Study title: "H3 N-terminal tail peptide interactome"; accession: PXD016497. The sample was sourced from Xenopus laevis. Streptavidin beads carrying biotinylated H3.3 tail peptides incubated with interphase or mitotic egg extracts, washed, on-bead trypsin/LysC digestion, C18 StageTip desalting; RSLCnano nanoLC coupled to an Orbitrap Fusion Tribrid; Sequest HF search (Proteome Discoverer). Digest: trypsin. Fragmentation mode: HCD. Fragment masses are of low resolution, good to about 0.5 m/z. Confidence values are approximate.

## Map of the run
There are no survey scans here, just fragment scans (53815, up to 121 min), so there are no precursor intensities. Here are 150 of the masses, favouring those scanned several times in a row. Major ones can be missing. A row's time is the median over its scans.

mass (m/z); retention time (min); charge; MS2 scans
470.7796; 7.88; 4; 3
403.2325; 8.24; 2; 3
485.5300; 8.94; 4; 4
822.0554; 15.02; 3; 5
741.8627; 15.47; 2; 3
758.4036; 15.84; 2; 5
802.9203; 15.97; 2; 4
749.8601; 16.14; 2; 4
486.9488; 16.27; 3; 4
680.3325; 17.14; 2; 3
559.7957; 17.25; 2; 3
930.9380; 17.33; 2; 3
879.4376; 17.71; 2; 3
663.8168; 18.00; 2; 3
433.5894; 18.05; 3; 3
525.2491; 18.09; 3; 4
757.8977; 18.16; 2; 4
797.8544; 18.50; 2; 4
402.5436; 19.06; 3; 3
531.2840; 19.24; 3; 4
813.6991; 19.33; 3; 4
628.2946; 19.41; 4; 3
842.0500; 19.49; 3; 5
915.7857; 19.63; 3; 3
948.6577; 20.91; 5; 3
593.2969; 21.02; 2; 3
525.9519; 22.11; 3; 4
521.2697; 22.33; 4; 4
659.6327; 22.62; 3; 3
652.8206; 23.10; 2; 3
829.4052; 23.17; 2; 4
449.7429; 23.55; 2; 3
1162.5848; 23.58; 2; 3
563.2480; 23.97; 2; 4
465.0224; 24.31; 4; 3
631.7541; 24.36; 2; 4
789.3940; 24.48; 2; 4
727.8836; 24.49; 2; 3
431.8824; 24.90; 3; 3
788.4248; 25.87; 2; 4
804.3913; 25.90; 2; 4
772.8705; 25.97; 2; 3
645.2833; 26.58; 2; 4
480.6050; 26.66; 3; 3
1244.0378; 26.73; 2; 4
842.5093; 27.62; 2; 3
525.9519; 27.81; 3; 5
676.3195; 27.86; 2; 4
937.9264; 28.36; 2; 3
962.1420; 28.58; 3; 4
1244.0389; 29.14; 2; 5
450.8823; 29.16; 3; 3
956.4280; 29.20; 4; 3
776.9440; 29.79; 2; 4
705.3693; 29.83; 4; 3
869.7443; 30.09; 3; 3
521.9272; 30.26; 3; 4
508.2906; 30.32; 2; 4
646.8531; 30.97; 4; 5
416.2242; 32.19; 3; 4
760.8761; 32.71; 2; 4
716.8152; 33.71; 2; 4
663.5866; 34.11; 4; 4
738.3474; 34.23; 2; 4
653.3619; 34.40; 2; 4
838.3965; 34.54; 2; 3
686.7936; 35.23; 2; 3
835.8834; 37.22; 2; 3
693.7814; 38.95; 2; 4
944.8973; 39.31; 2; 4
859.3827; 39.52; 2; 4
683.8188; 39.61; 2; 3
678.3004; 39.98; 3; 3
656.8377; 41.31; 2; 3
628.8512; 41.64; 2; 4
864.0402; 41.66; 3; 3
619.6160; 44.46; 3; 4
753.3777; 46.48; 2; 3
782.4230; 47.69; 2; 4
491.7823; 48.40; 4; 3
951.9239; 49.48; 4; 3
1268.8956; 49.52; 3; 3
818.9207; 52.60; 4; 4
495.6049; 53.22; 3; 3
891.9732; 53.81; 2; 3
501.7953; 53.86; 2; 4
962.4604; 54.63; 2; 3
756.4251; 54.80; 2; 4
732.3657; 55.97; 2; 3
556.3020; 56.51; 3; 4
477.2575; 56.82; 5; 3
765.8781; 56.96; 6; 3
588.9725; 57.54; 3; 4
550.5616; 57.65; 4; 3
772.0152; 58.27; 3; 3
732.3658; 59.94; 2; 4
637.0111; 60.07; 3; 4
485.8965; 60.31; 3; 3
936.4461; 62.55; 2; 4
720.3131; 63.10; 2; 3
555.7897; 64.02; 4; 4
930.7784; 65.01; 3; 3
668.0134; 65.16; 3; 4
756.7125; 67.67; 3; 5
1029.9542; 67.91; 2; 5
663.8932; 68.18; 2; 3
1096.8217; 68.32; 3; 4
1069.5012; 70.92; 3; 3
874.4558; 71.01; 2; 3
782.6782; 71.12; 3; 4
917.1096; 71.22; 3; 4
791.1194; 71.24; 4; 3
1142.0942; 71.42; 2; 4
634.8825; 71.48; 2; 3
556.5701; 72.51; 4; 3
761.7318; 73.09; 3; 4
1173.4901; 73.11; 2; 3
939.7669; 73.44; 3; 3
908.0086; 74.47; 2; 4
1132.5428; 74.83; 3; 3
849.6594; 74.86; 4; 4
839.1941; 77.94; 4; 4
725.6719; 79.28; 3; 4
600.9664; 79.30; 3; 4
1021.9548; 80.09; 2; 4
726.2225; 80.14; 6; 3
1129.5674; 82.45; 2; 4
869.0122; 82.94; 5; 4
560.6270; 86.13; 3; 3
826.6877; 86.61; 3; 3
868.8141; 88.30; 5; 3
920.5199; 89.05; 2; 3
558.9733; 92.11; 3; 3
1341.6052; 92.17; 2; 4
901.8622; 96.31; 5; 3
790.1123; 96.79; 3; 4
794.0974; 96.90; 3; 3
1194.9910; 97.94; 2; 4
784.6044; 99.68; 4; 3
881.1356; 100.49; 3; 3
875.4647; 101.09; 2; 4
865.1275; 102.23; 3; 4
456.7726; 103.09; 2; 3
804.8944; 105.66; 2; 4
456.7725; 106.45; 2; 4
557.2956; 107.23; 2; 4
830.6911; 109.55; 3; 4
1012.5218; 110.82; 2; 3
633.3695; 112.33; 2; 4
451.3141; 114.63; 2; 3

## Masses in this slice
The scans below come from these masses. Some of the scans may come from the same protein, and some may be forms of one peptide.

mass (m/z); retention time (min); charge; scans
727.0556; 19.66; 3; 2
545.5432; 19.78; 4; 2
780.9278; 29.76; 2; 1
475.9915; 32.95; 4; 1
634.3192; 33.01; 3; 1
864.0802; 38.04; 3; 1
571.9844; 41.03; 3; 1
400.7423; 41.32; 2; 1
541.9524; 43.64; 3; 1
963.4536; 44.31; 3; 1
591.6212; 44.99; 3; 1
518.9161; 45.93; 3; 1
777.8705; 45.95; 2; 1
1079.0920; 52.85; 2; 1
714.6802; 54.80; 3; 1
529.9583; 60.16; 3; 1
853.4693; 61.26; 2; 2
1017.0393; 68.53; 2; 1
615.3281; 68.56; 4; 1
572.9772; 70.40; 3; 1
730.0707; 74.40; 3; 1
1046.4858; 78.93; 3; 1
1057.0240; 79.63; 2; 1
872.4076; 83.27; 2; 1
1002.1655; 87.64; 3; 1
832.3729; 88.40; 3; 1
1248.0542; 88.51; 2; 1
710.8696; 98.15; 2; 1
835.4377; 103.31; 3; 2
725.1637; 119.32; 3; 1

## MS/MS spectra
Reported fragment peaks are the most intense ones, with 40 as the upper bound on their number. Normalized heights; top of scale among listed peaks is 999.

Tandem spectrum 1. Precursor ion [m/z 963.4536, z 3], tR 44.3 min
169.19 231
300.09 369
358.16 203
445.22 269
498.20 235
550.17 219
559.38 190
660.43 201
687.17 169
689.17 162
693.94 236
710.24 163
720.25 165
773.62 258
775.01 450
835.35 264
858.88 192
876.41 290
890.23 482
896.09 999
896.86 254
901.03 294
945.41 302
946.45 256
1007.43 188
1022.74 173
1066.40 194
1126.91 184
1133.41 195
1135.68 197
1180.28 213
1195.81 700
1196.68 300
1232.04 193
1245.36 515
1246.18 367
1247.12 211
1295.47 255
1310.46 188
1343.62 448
Assignments: y3 = 358.16, y4 = 445.22, y6 = 660.43, y8 = 876.41, y9 = 1007.43, y10 = 1135.68, y21(2+) = 1195.81, y22(2+) = 1245.36, y24(2+) = 1343.62, y24(3+) = 896.09, b3 = 300.09, b5 = 498.20, y13(2+) or a7 = 720.25
Peptide: SDPVVSYRETVSEESSQMCLSKSPNK via the M+1 peak - 85%
From: Elongation factor 2 (eef2.1.L, Q7ZXP8)

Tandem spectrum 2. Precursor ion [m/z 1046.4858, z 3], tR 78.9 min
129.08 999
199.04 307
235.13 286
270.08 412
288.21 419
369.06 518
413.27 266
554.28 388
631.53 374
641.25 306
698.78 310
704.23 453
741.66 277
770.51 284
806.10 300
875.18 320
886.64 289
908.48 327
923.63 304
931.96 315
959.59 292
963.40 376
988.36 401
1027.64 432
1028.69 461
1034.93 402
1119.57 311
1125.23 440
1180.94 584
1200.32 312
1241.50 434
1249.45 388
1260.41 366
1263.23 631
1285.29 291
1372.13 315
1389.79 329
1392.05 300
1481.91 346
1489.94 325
Assignments: no assignments
Peptide: no reliable match

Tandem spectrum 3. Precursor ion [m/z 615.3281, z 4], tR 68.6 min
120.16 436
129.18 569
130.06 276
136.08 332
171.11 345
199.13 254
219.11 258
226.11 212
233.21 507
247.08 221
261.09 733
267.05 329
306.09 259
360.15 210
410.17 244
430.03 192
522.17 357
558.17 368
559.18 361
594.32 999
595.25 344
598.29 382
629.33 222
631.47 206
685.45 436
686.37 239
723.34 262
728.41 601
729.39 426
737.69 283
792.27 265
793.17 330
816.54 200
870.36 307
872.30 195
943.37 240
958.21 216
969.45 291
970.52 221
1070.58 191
Assignments: y5 = 631.47, y9 = 1070.58, y10(2+) = 629.33, y11(2+) = 685.45, y13(2+) = 792.27, b2 = 267.05, b3 = 430.03, b4 = 558.17, b13(2+) = 816.54, y1-H2O = 129.18, b16-H2O(2+) = 969.45, y6 or b6 = 728.41, Imm-F = 120.16, Imm-Y = 136.08
Peptide: HEYQLGFTLIWKDVPKPQMK - 99%
From: Aminoacyl tRNA synthase complex-interacting multifunctional protein 2 (aimp2.S, Q6INU4)

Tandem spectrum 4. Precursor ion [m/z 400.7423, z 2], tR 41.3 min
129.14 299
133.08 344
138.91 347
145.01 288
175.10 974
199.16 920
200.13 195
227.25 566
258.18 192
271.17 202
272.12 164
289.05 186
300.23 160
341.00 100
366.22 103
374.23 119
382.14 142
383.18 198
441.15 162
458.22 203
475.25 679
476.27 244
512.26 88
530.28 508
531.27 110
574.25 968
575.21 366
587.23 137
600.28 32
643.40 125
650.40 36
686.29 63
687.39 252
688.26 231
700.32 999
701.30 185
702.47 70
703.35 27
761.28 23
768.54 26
Assignments: y1 = 175.10, y3 = 289.05, y4 = 475.25, y5 = 574.25, y6 = 687.39, b2 = 227.25, b4 = 512.26, y3-H2O = 271.17, y4-NH3 = 458.22, a2 = 199.16, y4 iso1 = 476.27, y5 iso1 = 575.21
Peptide: ILVWGGR - 90%
From: Protein FAM162A isoform X1 (LOC108709281, A0A1L8H5J9)

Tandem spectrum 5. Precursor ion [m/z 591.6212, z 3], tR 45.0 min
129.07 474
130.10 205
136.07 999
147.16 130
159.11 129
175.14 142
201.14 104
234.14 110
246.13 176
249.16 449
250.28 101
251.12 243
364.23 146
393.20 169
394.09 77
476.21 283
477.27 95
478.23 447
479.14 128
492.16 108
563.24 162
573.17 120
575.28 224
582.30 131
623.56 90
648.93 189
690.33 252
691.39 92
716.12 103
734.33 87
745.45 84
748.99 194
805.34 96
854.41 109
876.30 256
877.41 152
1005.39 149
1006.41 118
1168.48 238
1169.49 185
Assignments: y1 = 175.14, y2 = 246.13, y4 = 476.21, y5 = 575.28, y6 = 690.33, y7 = 876.30, y8 = 1005.39, y9 = 1168.48, y10(2+) = 648.93, y12(2+) = 748.99, y13(2+) = 805.34, a2 = 249.16, Imm-Y = 136.07, Imm-W = 159.11, y6 iso1 = 691.39, y7 iso1 = 877.41, y8 iso1 = 1006.41, y9 iso1 = 1169.49
Peptide: YLAEKYEWDVTEAR - 99%
From: Elongation factor 2 (eef2.1.L, Q7ZXP8)

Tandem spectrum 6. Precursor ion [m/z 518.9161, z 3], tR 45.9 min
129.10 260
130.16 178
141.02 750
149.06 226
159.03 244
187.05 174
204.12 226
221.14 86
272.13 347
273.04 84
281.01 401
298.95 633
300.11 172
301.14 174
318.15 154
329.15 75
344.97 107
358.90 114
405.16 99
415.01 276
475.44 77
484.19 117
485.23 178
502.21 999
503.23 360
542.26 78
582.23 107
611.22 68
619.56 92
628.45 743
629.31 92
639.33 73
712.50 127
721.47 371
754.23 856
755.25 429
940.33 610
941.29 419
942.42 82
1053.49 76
Assignments: y2 = 204.12, y3 = 318.15, y4 = 405.16, y5 = 502.21, y9(2+) = 542.26, y11(2+) = 628.45, y12(2+) = 721.47, b8 = 1053.49, y1-H2O = 129.10, y2-NH3 = 187.05, y3-NH3 = 301.14, y5-H2O = 484.19, y5-NH3 = 485.23, y12-H2O(2+) = 712.50, b5-NH3 = 611.22, a2 = 272.13, a3 = 329.15, b10(2+) or y11-H2O(2+) = 619.56, Imm-W = 159.03, y5 iso1 = 503.23
Peptide: LWGDRYFDPSNGK - 99%
From: Elongation factor 2 (eef2.1.L, Q7ZXP8)

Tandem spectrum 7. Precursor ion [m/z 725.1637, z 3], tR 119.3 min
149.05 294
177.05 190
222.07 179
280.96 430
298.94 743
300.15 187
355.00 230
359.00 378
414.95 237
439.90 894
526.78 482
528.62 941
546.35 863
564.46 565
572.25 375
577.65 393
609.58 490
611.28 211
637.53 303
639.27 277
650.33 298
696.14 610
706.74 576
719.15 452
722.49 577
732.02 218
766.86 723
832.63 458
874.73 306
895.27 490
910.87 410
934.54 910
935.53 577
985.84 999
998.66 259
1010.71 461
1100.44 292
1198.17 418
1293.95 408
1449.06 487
Assignments: no assignments
Peptide: unassigned

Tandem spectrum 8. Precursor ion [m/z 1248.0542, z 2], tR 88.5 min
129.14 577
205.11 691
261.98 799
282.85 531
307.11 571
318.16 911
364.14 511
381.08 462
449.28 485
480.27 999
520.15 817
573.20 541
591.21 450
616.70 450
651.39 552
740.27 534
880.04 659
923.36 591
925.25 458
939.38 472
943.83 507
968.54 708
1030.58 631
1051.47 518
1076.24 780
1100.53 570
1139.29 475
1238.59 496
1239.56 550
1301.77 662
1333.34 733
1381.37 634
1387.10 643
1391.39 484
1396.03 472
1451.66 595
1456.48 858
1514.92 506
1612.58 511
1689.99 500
Assignments: y3 = 318.16, y4 = 449.28, y5 = 520.15, y6 = 651.39, y9 = 968.54, y17(2+) = 943.83, b2 = 205.11, b3 = 261.98, y1-H2O = 129.14, b6-H2O = 591.21
Peptide: GFGFVTFENVDDAKDAMMAMNGK - 90%
From: Cold-inducible RNA-binding protein A (cirbp-a, O93235)

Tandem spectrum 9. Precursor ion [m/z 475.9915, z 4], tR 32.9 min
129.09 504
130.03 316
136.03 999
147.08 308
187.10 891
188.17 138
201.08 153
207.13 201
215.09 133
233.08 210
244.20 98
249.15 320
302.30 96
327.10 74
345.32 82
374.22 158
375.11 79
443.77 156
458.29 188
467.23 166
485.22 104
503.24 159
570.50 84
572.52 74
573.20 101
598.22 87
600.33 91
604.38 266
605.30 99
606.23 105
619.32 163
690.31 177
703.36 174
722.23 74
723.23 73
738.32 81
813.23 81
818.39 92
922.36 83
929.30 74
Against scan 5, this peptide measures about 128.10 Da heavier. Shifted by that mass, divided by the ion's charge: scan 5's y2 to 374.22 (y3 here), y4 to 604.38 (y5 here), y5 to 703.36 (y6 here), y6 to 818.39 (y7 here), y12(2+) to 813.23 (y13(2+) here).
Assignments: y1 = 147.08, y3 = 374.22, y4 = 503.24, y5 = 604.38, y6 = 703.36, y7 = 818.39, y13(2+) = 813.23, y1-H2O = 129.09, y4-H2O = 485.22, a2 = 249.15, Imm-Y = 136.03
Peptide: YLAEKYEWDVTEARK - 99%
From: Elongation factor 2 (eef2.1.L, Q7ZXP8)

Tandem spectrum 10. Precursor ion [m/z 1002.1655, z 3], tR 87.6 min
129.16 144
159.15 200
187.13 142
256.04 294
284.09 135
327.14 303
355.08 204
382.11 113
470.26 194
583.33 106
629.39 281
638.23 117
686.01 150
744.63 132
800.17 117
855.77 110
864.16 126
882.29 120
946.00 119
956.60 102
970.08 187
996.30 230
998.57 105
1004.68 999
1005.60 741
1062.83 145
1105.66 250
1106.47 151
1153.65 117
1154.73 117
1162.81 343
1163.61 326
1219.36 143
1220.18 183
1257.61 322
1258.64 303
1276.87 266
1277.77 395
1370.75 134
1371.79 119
Assignments: y11 = 1257.61, y11(2+) = 629.39, y12 = 1370.75, y12(2+) = 686.01, y14(2+) = 800.17, y15(2+) = 864.16, y18(2+) = 1004.68, y20(2+) = 1105.66, y21(2+) = 1162.81, y22(2+) = 1219.36, y23(2+) = 1276.87, b2 = 187.13, b8 = 882.29, y1-H2O = 129.16, y21-H2O(2+) = 1153.65, b3-H3PO4 = 256.04, b4-H3PO4 = 355.08, b5-H3PO4 = 470.26, a2 = 159.15, b6-H3PO4 or b11(2+) = 583.33, y12 iso1 = 1371.79
Peptide: SVS(+79.97)VDLNSDPALQIDIPDALSERDKVK - 90%
From: Sorting nexin (snx5.S, A0A1L8G1U3)

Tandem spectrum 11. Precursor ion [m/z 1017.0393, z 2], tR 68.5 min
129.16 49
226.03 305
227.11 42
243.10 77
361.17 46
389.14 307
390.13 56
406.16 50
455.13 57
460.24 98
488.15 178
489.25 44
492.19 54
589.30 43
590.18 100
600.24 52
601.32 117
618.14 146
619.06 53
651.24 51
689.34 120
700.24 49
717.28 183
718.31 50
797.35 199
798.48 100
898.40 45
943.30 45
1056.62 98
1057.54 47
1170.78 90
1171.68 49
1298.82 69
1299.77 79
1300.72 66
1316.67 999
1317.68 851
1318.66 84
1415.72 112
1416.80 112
Assignments: y5 = 601.32, y8 = 898.40, y10 = 1056.62, y12 = 1316.67, y13 = 1415.72, b5 = 455.13, b6 = 618.14, b7 = 717.28, y1-H2O = 129.16, y2-NH3 = 243.10, y12-NH3 = 1299.77, b6-H2O = 600.24, b7-NH3 = 700.24, a6 = 590.18, a7 = 689.34, b8-NH3 or y7 = 797.35, b6 iso1 = 619.06, b7 iso1 = 718.31, y10 iso1 = 1057.54, y12-NH3 iso1 = 1300.72, y12 iso1 = 1317.68, y13 iso1 = 1416.80
Peptide: TGAPQYVPYGTTPVNLNIK - 90%
From: Pre-mRNA 3'-end-processing factor FIP1 (fip1l1.S, A0A8J1LRH3)

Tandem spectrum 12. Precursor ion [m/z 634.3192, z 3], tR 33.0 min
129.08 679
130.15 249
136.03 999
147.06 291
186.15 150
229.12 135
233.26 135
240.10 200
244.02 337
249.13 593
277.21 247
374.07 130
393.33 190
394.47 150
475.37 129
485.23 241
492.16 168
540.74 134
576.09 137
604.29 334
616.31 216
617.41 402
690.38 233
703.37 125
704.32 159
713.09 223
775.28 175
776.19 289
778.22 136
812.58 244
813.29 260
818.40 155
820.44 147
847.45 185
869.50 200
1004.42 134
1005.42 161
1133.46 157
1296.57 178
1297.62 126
The same neutral mass as scan 9, in a different charge state and at about the same time. Shared peaks include that scan's y1, y3, y5, y6, y7 and y13(2+).
Assignments: y1 = 147.06, y3 = 374.07, y5 = 604.29, y6 = 703.37, y7 = 818.40, y8 = 1004.42, y9 = 1133.46, y10 = 1296.57, y11(2+) = 713.09, y13(2+) = 813.29, b2 = 277.21, y1-H2O = 129.08, y4-H2O = 485.23, a2 = 249.13, Imm-Y = 136.03
Peptide: YLAEKYEWDVTEARK - 99%
From: Elongation factor 2 (eef2.1.L, Q7ZXP8)

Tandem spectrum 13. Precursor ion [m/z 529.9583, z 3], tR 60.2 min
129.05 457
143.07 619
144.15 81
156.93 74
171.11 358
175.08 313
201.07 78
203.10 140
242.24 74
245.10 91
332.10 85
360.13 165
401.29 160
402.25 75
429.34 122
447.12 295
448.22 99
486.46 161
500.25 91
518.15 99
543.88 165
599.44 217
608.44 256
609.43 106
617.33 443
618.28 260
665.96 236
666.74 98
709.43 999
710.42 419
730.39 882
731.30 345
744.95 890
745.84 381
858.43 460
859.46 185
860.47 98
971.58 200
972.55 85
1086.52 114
Assignments: y1 = 175.08, y3 = 401.29, y3(2+) = 201.07, y5 = 617.33, y9 = 1086.52, y9(2+) = 543.88, y10(2+) = 608.44, y11(2+) = 665.96, y12(2+) = 709.43, y13(2+) = 744.95, b2 = 171.11, b8 = 858.43, a2 = 143.07, y8(2+) or b9(2+) = 486.46, y10-H2O(2+) or y5-H2O = 599.44, y6 or b7 = 730.39, y8 or b9 = 971.58, b8 iso1 = 859.46
Peptide: VASDEDLKLSELLR - 99%
From: Sorting nexin (snx5.S, A0A1L8G1U3)

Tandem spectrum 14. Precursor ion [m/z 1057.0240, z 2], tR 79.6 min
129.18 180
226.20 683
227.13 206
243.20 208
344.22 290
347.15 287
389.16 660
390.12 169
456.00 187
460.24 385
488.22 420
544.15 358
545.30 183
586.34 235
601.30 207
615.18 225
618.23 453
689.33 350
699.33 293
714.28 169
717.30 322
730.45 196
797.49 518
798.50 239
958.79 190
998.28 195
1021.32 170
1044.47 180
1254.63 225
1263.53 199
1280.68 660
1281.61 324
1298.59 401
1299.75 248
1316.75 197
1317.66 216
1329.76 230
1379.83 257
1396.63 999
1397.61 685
Compared with scan 11, the neutral mass is about 79.97 Da heavier. Shared peaks include that scan's b6, b7 and y5. Moved by the same mass: scan 11's y12 to 1396.63.
Assignments: y5 = 601.30, y7 = 797.49, y12 = 1396.63, b6 = 618.23, b7 = 717.30, y2-NH3 = 243.20, b7-H2O = 699.33, a7 = 689.33, y12-H3PO4 or b12-H2O = 1298.59, y7 iso1 = 798.50, y12 iso1 = 1397.61
Peptide: TGAPQYVPYGTT(+79.97)PVNLNIK - 70%; alternatively TGAPQYVPYGT(+79.97)TPVNLNIK - 15%
Localization is not certain.
From: Pre-mRNA 3'-end-processing factor FIP1 (fip1l1.S, A0A8J1LRH3)

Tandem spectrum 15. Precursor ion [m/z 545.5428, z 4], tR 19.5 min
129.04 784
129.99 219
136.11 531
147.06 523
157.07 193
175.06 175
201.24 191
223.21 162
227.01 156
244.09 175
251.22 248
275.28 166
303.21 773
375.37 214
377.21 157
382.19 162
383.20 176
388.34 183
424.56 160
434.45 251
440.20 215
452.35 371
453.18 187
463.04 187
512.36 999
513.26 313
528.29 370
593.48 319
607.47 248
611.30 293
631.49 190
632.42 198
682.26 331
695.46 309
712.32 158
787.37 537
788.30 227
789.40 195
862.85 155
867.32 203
Assignments: y1 = 147.06, y3 = 377.21, y5 = 611.30, y6 = 682.26, y8 = 867.32, y8(2+) = 434.45, y14(3+) = 512.36, b2 = 251.22, b5(2+) = 275.28, b11(2+) = 607.47, y1-H2O = 129.04, a2 = 223.21
Peptide: HINSPPQKPTLVGQASFTEK - 99%
From: Nuclear pore complex protein (nup107.S, A0A8J0UTW4)

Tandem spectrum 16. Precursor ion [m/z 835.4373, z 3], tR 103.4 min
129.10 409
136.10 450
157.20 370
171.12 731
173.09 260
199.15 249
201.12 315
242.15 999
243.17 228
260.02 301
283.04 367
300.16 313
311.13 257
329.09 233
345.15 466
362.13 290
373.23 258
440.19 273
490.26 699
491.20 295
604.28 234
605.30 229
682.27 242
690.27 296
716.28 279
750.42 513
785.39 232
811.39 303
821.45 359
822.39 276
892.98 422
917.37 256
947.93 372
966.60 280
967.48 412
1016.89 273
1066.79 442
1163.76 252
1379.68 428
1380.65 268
Assignments: y3 = 362.13, y4 = 490.26, y6 = 750.42, y7 = 821.45, y10 = 1163.76, y12 = 1379.68, y12(2+) = 690.27, y14(2+) = 811.39, y15(2+) = 892.98, y16(2+) = 966.60, y18(2+) = 1066.79, b3 = 260.02, b4 = 373.23, y1-H2O = 129.10, b2-H2O = 171.12, b3-H2O = 242.15, y3-NH3 or a4 = 345.15, y17(3+) or y12-NH3(2+) = 682.27, Imm-Y = 136.10, y4 iso1 = 491.20, y12 iso1 = 1380.65
Peptide: STAISLFYELSENDLAFIKQSK - 99%
From: Elongation factor 2 (eef2.1.L, Q7ZXP8)

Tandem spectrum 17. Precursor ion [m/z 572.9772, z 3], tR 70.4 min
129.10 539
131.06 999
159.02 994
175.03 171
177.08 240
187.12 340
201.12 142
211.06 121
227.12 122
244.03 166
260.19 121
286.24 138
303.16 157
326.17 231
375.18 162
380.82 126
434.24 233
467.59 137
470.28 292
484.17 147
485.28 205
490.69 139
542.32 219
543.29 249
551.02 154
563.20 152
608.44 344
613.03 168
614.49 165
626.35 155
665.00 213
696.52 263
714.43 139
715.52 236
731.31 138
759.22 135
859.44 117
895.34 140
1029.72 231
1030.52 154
Assignments: y3 = 375.18, y6 = 731.31, y7 = 859.44, y9 = 1029.72, y10(2+) = 608.44, y11(2+) = 665.00, y12(2+) = 715.52, y4-H2O = 470.28, y6-NH3 = 714.43, b5-H2O = 484.17, a2 = 131.06, a3 = 260.19
Peptide: SAETLWGIQKDLKDL - 99%
From: L-lactate dehydrogenase B chain (ldhb, P42119)

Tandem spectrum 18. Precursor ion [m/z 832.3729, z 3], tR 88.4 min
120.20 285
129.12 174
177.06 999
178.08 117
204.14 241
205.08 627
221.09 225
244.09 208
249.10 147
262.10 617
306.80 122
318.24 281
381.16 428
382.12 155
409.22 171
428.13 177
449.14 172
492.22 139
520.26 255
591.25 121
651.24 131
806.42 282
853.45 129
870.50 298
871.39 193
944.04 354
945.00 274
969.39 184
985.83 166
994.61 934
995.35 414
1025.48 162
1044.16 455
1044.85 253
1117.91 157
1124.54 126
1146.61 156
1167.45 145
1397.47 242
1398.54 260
Same neutral mass as scan 8, at another charge and at about the same time. The peaks in common include that scan's b2, b3, y3, y4, y5, y6 and y17(2+).
Assignments: y2 = 204.14, y3 = 318.24, y4 = 449.14, y5 = 520.26, y6 = 651.24, y8 = 853.45, y11 = 1167.45, y13 = 1397.47, y16(2+) = 870.50, y17(2+) = 944.04, y18(2+) = 994.61, y19(2+) = 1044.16, y20(2+) = 1117.91, b2 = 205.08, b3 = 262.10, b4 = 409.22, b21(2+) = 1146.61, y1-H2O = 129.12, b3-H2O = 244.09, b6-H2O = 591.25, a2 = 177.06, a4 = 381.16, Imm-F = 120.20, y13 iso1 = 1398.54
Peptide: GFGFVTFENVDDAKDAMMAMNGK - 99%
From: Cold-inducible RNA-binding protein A (cirbp-a, O93235)

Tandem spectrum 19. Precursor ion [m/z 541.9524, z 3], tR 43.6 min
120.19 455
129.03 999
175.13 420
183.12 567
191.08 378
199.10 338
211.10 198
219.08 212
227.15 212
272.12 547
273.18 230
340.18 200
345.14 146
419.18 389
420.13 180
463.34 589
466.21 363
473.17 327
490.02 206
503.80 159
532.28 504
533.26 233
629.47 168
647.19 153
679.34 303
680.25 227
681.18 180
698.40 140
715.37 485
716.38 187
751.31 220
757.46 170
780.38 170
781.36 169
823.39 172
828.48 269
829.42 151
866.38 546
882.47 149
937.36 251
Assignments: y1 = 175.13, y3 = 419.18, y4 = 532.28, y5 = 679.34, y5(2+) = 340.18, y6 = 780.38, b7 = 715.37, b9(2+) = 473.17, Imm-F = 120.19, y4 iso1 = 533.26, b7 iso1 = 716.38
Peptide: VSKEPSSETFLLMR - 90%
From: Uncharacterized protein LOC100158394 isoform X1 (gatad2a.S, A0A8J0U284)

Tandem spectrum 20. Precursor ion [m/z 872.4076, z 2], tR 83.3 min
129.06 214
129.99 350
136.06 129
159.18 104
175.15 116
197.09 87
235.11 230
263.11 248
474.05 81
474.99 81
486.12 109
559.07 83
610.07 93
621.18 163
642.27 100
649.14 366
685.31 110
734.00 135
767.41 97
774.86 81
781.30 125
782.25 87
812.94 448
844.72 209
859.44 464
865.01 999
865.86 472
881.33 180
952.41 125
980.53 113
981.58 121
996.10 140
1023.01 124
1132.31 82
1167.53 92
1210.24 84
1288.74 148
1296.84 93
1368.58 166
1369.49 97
Assignments: y5 = 621.18, y7 = 881.33, y8 = 952.41, y10 = 1167.53, y12 = 1368.58, b2 = 263.11, y1-H2O = 129.06, y1-NH3 = 129.99, b5-H2O = 559.07, a2 = 235.11, y12 iso1 = 1369.49
Peptide: DFLSNSQAFLEEESK - 99%
From: Pericentriolar material 1 protein (pcm1, Q9PVV4)

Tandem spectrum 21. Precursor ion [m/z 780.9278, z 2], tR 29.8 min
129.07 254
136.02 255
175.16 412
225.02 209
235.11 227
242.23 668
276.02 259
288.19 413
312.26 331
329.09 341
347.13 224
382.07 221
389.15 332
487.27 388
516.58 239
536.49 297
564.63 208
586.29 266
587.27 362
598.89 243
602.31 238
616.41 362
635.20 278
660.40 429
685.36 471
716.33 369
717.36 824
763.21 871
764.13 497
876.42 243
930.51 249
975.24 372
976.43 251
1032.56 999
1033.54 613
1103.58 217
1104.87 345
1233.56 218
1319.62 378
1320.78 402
Assignments: y1 = 175.16, y5 = 487.27, y6 = 586.29, y7 = 685.36, y10 = 1032.56, y10(2+) = 516.58, y11 = 1103.58, y13 = 1319.62, y13(2+) = 660.40, b2 = 242.23, b7 = 763.21, b7(2+) = 382.07, b8 = 876.42, b9 = 975.24, b2-NH3 = 225.02, b3-NH3 or y3-NH3 = 312.26, y3 or b3 = 329.09, b7 iso1 = 764.13, b9 iso1 = 976.43, y10 iso1 = 1033.54
Peptide: LQSEAPHIVVGTPGR - 99%
From: RNA helicase (eif4a1.L, Q6NU02)

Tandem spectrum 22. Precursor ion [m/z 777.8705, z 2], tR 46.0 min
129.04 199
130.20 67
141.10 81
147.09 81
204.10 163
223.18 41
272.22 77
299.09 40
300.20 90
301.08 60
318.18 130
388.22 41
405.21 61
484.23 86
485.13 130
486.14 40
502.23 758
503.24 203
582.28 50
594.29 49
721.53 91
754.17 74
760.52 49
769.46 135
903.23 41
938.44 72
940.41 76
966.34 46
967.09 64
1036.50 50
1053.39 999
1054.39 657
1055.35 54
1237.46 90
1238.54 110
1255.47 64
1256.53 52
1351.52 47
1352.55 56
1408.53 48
Same neutral mass as scan 6, at another charge and at about the same time. Recurring here: that scan's b8, y2, y3, y4, y5 and y12(2+).
Assignments: y1 = 147.09, y2 = 204.10, y3 = 318.18, y4 = 405.21, y5 = 502.23, y11 = 1255.47, y12(2+) = 721.53, b7 = 938.44, b8 = 1053.39, b10 = 1237.46, b11 = 1351.52, b12 = 1408.53, y1-H2O = 129.04, y4-NH3 = 388.22, y5-H2O = 484.23, y5-NH3 = 485.13, y11-NH3 = 1238.54, b8-NH3 = 1036.50, a2 = 272.22, y5-NH3 iso1 = 486.14, y5 iso1 = 503.24, b8 iso1 = 1054.39, y11 iso1 = 1256.53
Peptide: LWGDRYFDPSNGK - 99%
From: Elongation factor 2 (eef2.1.L, Q7ZXP8)

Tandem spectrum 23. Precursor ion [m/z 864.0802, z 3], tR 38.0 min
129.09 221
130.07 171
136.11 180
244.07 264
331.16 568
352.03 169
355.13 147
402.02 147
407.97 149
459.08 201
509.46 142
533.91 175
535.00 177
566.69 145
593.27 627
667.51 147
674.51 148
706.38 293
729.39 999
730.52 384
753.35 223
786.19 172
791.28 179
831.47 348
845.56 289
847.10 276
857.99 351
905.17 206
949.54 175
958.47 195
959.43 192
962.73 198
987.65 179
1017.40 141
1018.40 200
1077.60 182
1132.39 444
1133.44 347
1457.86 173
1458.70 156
Assignments: y5 = 593.27, y6 = 706.38, y8 = 949.54, y9 = 1077.60, y13 = 1457.86, y13(2+) = 729.39, y16(2+) = 905.17, y17(2+) = 962.73, b9 = 1017.40, b9(2+) = 509.46, b10 = 1132.39, b10(2+) = 566.69, a7 = 753.35, precursor-H2O(3+) = 857.99, Imm-Y = 136.11, b10 iso1 = 1133.44, y13 iso1 = 1458.70
Peptide: SSYQSIDHVDPPADQDKLPSRAY via the M+1 peak - 90%
From: Angiotensin 2 receptor associated protein L homeolog (agtrap.L, Q4V7T6)

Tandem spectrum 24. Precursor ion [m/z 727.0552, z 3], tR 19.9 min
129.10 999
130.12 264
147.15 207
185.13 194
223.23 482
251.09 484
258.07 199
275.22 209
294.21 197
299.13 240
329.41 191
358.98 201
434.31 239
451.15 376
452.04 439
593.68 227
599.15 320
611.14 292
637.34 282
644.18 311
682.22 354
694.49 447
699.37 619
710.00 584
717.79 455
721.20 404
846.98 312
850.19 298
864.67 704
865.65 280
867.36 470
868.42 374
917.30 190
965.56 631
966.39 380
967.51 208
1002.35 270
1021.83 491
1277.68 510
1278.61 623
Same neutral mass as scan 15, in a different charge state and at about the same time. Shared peaks include scan 15's b2, b5(2+), y1, y5, y6, y8 and y8(2+).
Assignments: y1 = 147.15, y5 = 611.14, y6 = 682.22, y8 = 867.36, y8(2+) = 434.31, y9 = 966.39, y12 = 1277.68, y16(2+) = 864.67, y19(2+) = 1021.83, b2 = 251.09, b5(2+) = 275.22, y1-H2O = 129.10, y2-H2O = 258.07, b4 or b8(2+) = 452.04, precursor-H2O(3+) = 721.20, y9 iso1 = 967.51
Peptide: HINSPPQKPTLVGQASFTEK - 99%
From: Nuclear pore complex protein (nup107.S, A0A8J0UTW4)

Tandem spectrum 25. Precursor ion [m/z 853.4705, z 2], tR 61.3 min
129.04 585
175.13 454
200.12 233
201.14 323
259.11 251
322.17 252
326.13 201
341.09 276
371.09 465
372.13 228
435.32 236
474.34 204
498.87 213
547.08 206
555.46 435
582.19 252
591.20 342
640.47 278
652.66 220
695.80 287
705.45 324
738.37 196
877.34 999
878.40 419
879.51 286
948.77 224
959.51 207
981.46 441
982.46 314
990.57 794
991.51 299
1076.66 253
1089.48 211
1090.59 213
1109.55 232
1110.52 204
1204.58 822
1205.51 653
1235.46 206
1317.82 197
Assignments: y1 = 175.13, y5 = 591.20, y8 = 877.34, y9 = 990.57, y10 = 1089.48, y11 = 1204.58, y12 = 1317.82, b2 = 201.14, y2-NH3 = 259.11, b4-H2O = 371.09, a5 = 474.34, y8 iso1 = 878.40, y9 iso1 = 991.51, y11 iso1 = 1205.51
Peptide: ISSTIDVIGQTTTITR - 99%
From: Pre-mRNA 3'-end-processing factor FIP1 (fip1l1.S, A0A8J1LRH3)

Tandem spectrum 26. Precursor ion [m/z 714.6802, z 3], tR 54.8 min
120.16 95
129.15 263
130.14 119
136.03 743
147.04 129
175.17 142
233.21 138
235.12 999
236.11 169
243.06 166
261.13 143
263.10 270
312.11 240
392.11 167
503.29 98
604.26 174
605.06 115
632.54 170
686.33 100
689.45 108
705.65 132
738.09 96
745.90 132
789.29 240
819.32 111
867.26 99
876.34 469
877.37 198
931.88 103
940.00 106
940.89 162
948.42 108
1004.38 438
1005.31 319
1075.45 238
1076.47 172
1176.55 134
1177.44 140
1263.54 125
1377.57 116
Assignments: no assignments
Peptide: none found

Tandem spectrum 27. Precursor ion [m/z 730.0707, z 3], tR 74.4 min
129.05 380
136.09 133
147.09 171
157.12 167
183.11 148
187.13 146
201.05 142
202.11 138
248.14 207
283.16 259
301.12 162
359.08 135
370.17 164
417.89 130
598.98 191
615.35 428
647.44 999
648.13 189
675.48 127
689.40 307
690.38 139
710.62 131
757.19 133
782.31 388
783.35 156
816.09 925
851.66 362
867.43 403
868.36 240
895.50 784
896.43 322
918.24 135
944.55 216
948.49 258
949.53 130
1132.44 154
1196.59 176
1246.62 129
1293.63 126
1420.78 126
Assignments: y1 = 147.09, y8 = 948.49, y11 = 1246.62, y13 = 1420.78, y13(2+) = 710.62, y15(2+) = 816.09, y16(2+) = 851.66, y18(2+) = 944.55, b3 = 301.12, y1-H2O = 129.05, b3-H2O = 283.16, b4-H2O = 370.17, y8 iso1 = 949.53
Peptide: NSVSVAPLSSGQLGLLDQFKK - 90%
From: Nuclear pore complex protein Nup153 (nup153, Q640Z6)

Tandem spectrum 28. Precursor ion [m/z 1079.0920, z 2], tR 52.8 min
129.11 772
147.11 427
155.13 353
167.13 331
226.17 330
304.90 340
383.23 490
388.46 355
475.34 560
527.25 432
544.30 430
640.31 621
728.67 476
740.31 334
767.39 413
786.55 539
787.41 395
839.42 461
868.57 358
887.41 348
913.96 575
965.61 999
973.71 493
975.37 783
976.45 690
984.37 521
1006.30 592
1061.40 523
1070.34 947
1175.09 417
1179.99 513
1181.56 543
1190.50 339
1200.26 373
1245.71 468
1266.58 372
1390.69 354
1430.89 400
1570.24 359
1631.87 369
Assignments: y1 = 147.11, y4 = 388.46, y5 = 475.34, y12 = 1245.71, y14 = 1430.89, y19(2+) = 965.61, b5 = 527.25, b6 = 640.31, y1-H2O = 129.11, b8-NH3 = 767.39, b20(2+) or y20-H2O(2+) = 1006.30, precursor-H2O(2+) = 1070.34
Peptide: KVIGELSGKDLDDVVNSGLAK - 99%
From: Large ribosomal subunit protein P2 (XELAEV_18011978mg, A0A974HXZ6)

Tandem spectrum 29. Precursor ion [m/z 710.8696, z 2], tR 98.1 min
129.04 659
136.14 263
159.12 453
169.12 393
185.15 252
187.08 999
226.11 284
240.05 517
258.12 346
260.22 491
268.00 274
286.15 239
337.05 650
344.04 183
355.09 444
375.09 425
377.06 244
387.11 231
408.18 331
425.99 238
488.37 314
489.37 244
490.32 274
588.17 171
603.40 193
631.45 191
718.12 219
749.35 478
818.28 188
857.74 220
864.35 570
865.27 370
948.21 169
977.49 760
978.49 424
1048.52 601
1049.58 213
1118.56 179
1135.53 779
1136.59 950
Assignments: y2 = 260.22, y3 = 375.09, y4 = 488.37, y6 = 749.35, y7 = 864.35, y8 = 977.49, y9 = 1048.52, y10 = 1135.53, b2 = 187.08, b3 = 286.15, y10-NH3 = 1118.56, b2-H2O = 169.12, b3-H2O = 268.00, b4-H2O = 355.09, b5-H2O = 425.99, a2 = 159.12, a3 = 258.12, y7 iso1 = 865.27, y8 iso1 = 978.49, y9 iso1 = 1049.58
Peptide: EGVSALDNFLDKL - 99%
From: Elongation factor 2 (eef2.1.L, Q7ZXP8)

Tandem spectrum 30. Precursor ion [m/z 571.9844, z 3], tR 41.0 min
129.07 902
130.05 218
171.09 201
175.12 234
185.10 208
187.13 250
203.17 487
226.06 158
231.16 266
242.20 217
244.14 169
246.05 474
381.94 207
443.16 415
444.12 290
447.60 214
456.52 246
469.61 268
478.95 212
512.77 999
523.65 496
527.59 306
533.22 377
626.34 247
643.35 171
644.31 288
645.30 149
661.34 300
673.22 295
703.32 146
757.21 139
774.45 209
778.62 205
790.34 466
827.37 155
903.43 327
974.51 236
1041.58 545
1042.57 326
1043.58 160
Assignments: y2 = 246.05, y5 = 533.22, y6 = 661.34, y7 = 774.45, y10 = 1041.58, b2 = 231.16, b6 = 673.22, b8 = 827.37, b10(2+) = 527.59, y1-H2O = 129.07, y6-H2O = 643.35, y6-NH3 = 644.31, a2 = 203.17, y6-NH3 iso1 = 645.30, y10 iso1 = 1042.57
Peptide: TESNKIPGLLQSAEVK - 90%
From: Uncharacterized protein LOC100158394 isoform X1 (gatad2a.S, A0A8J0U284)

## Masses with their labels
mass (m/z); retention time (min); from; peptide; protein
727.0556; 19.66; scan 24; HINSPPQKPTLVGQASFTEK; nup107.S
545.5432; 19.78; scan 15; HINSPPQKPTLVGQASFTEK; nup107.S
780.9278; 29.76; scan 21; LQSEAPHIVVGTPGR; eif4a1.L
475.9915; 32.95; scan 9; YLAEKYEWDVTEARK; eef2.1.L
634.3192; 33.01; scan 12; YLAEKYEWDVTEARK; eef2.1.L
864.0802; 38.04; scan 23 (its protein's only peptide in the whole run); SSYQSIDHVDPPADQDKLPSRAY via the M+1 peak; agtrap.L (rests on one peptide)
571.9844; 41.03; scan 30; TESNKIPGLLQSAEVK; gatad2a.S
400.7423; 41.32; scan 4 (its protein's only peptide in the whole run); ILVWGGR; Protein FAM162A isoform X1 (A0A1L8H5J9) (rests on one peptide)
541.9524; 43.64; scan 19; VSKEPSSETFLLMR; gatad2a.S
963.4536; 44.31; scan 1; SDPVVSYRETVSEESSQMCLSKSPNK via the M+1 peak; eef2.1.L
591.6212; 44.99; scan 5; YLAEKYEWDVTEAR; eef2.1.L
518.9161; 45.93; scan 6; LWGDRYFDPSNGK; eef2.1.L
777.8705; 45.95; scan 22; LWGDRYFDPSNGK; eef2.1.L
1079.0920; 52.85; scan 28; KVIGELSGKDLDDVVNSGLAK; Large ribosomal subunit protein P2 (A0A974HXZ6)
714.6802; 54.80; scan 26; unassigned; -
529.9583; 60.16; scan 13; VASDEDLKLSELLR; snx5.S
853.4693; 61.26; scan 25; ISSTIDVIGQTTTITR; fip1l1.S
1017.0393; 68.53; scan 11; TGAPQYVPYGTTPVNLNIK; fip1l1.S
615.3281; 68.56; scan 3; HEYQLGFTLIWKDVPKPQMK; aimp2.S
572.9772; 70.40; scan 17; SAETLWGIQKDLKDL; ldhb
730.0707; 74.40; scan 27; NSVSVAPLSSGQLGLLDQFKK; nup153
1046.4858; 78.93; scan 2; unassigned; -
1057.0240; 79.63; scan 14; TGAPQYVPYGTT(+79.97)PVNLNIK (site uncertain); fip1l1.S
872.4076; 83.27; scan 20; DFLSNSQAFLEEESK; pcm1
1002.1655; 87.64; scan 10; SVS(+79.97)VDLNSDPALQIDIPDALSERDKVK; snx5.S
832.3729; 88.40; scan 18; GFGFVTFENVDDAKDAMMAMNGK; cirbp-a
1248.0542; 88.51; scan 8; GFGFVTFENVDDAKDAMMAMNGK; cirbp-a
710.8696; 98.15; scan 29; EGVSALDNFLDKL; eef2.1.L
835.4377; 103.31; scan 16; STAISLFYELSENDLAFIKQSK; eef2.1.L
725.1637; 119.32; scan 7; unassigned; -

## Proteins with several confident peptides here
- Scans 1, 5, 6, 9, 12, 16, 22 and 29: 6 peptides of Elongation factor 2 (eef2.1.L, Q7ZXP8). These scans cover residues 72-93, 260-272, 573-598, 634-648 and 846-858 of its 858 residues.
- Scans 10 and 13: 2 peptides of Sorting nexin (snx5.S, A0A1L8G1U3). These scans cover residues 34-60 and 297-310 of its 418 residues.
- Scans 11, 14 and 25: 2 peptides of Pre-mRNA 3'-end-processing factor FIP1 (fip1l1.S, A0A8J1LRH3). These scans cover residues 127-145 and 274-289 of its 621 residues.
- Scans 19 and 30: 2 peptides of Uncharacterized protein LOC100158394 isoform X1 (gatad2a.S, A0A8J0U284). These scans cover residues 93-108 and 161-174 of its 617 residues.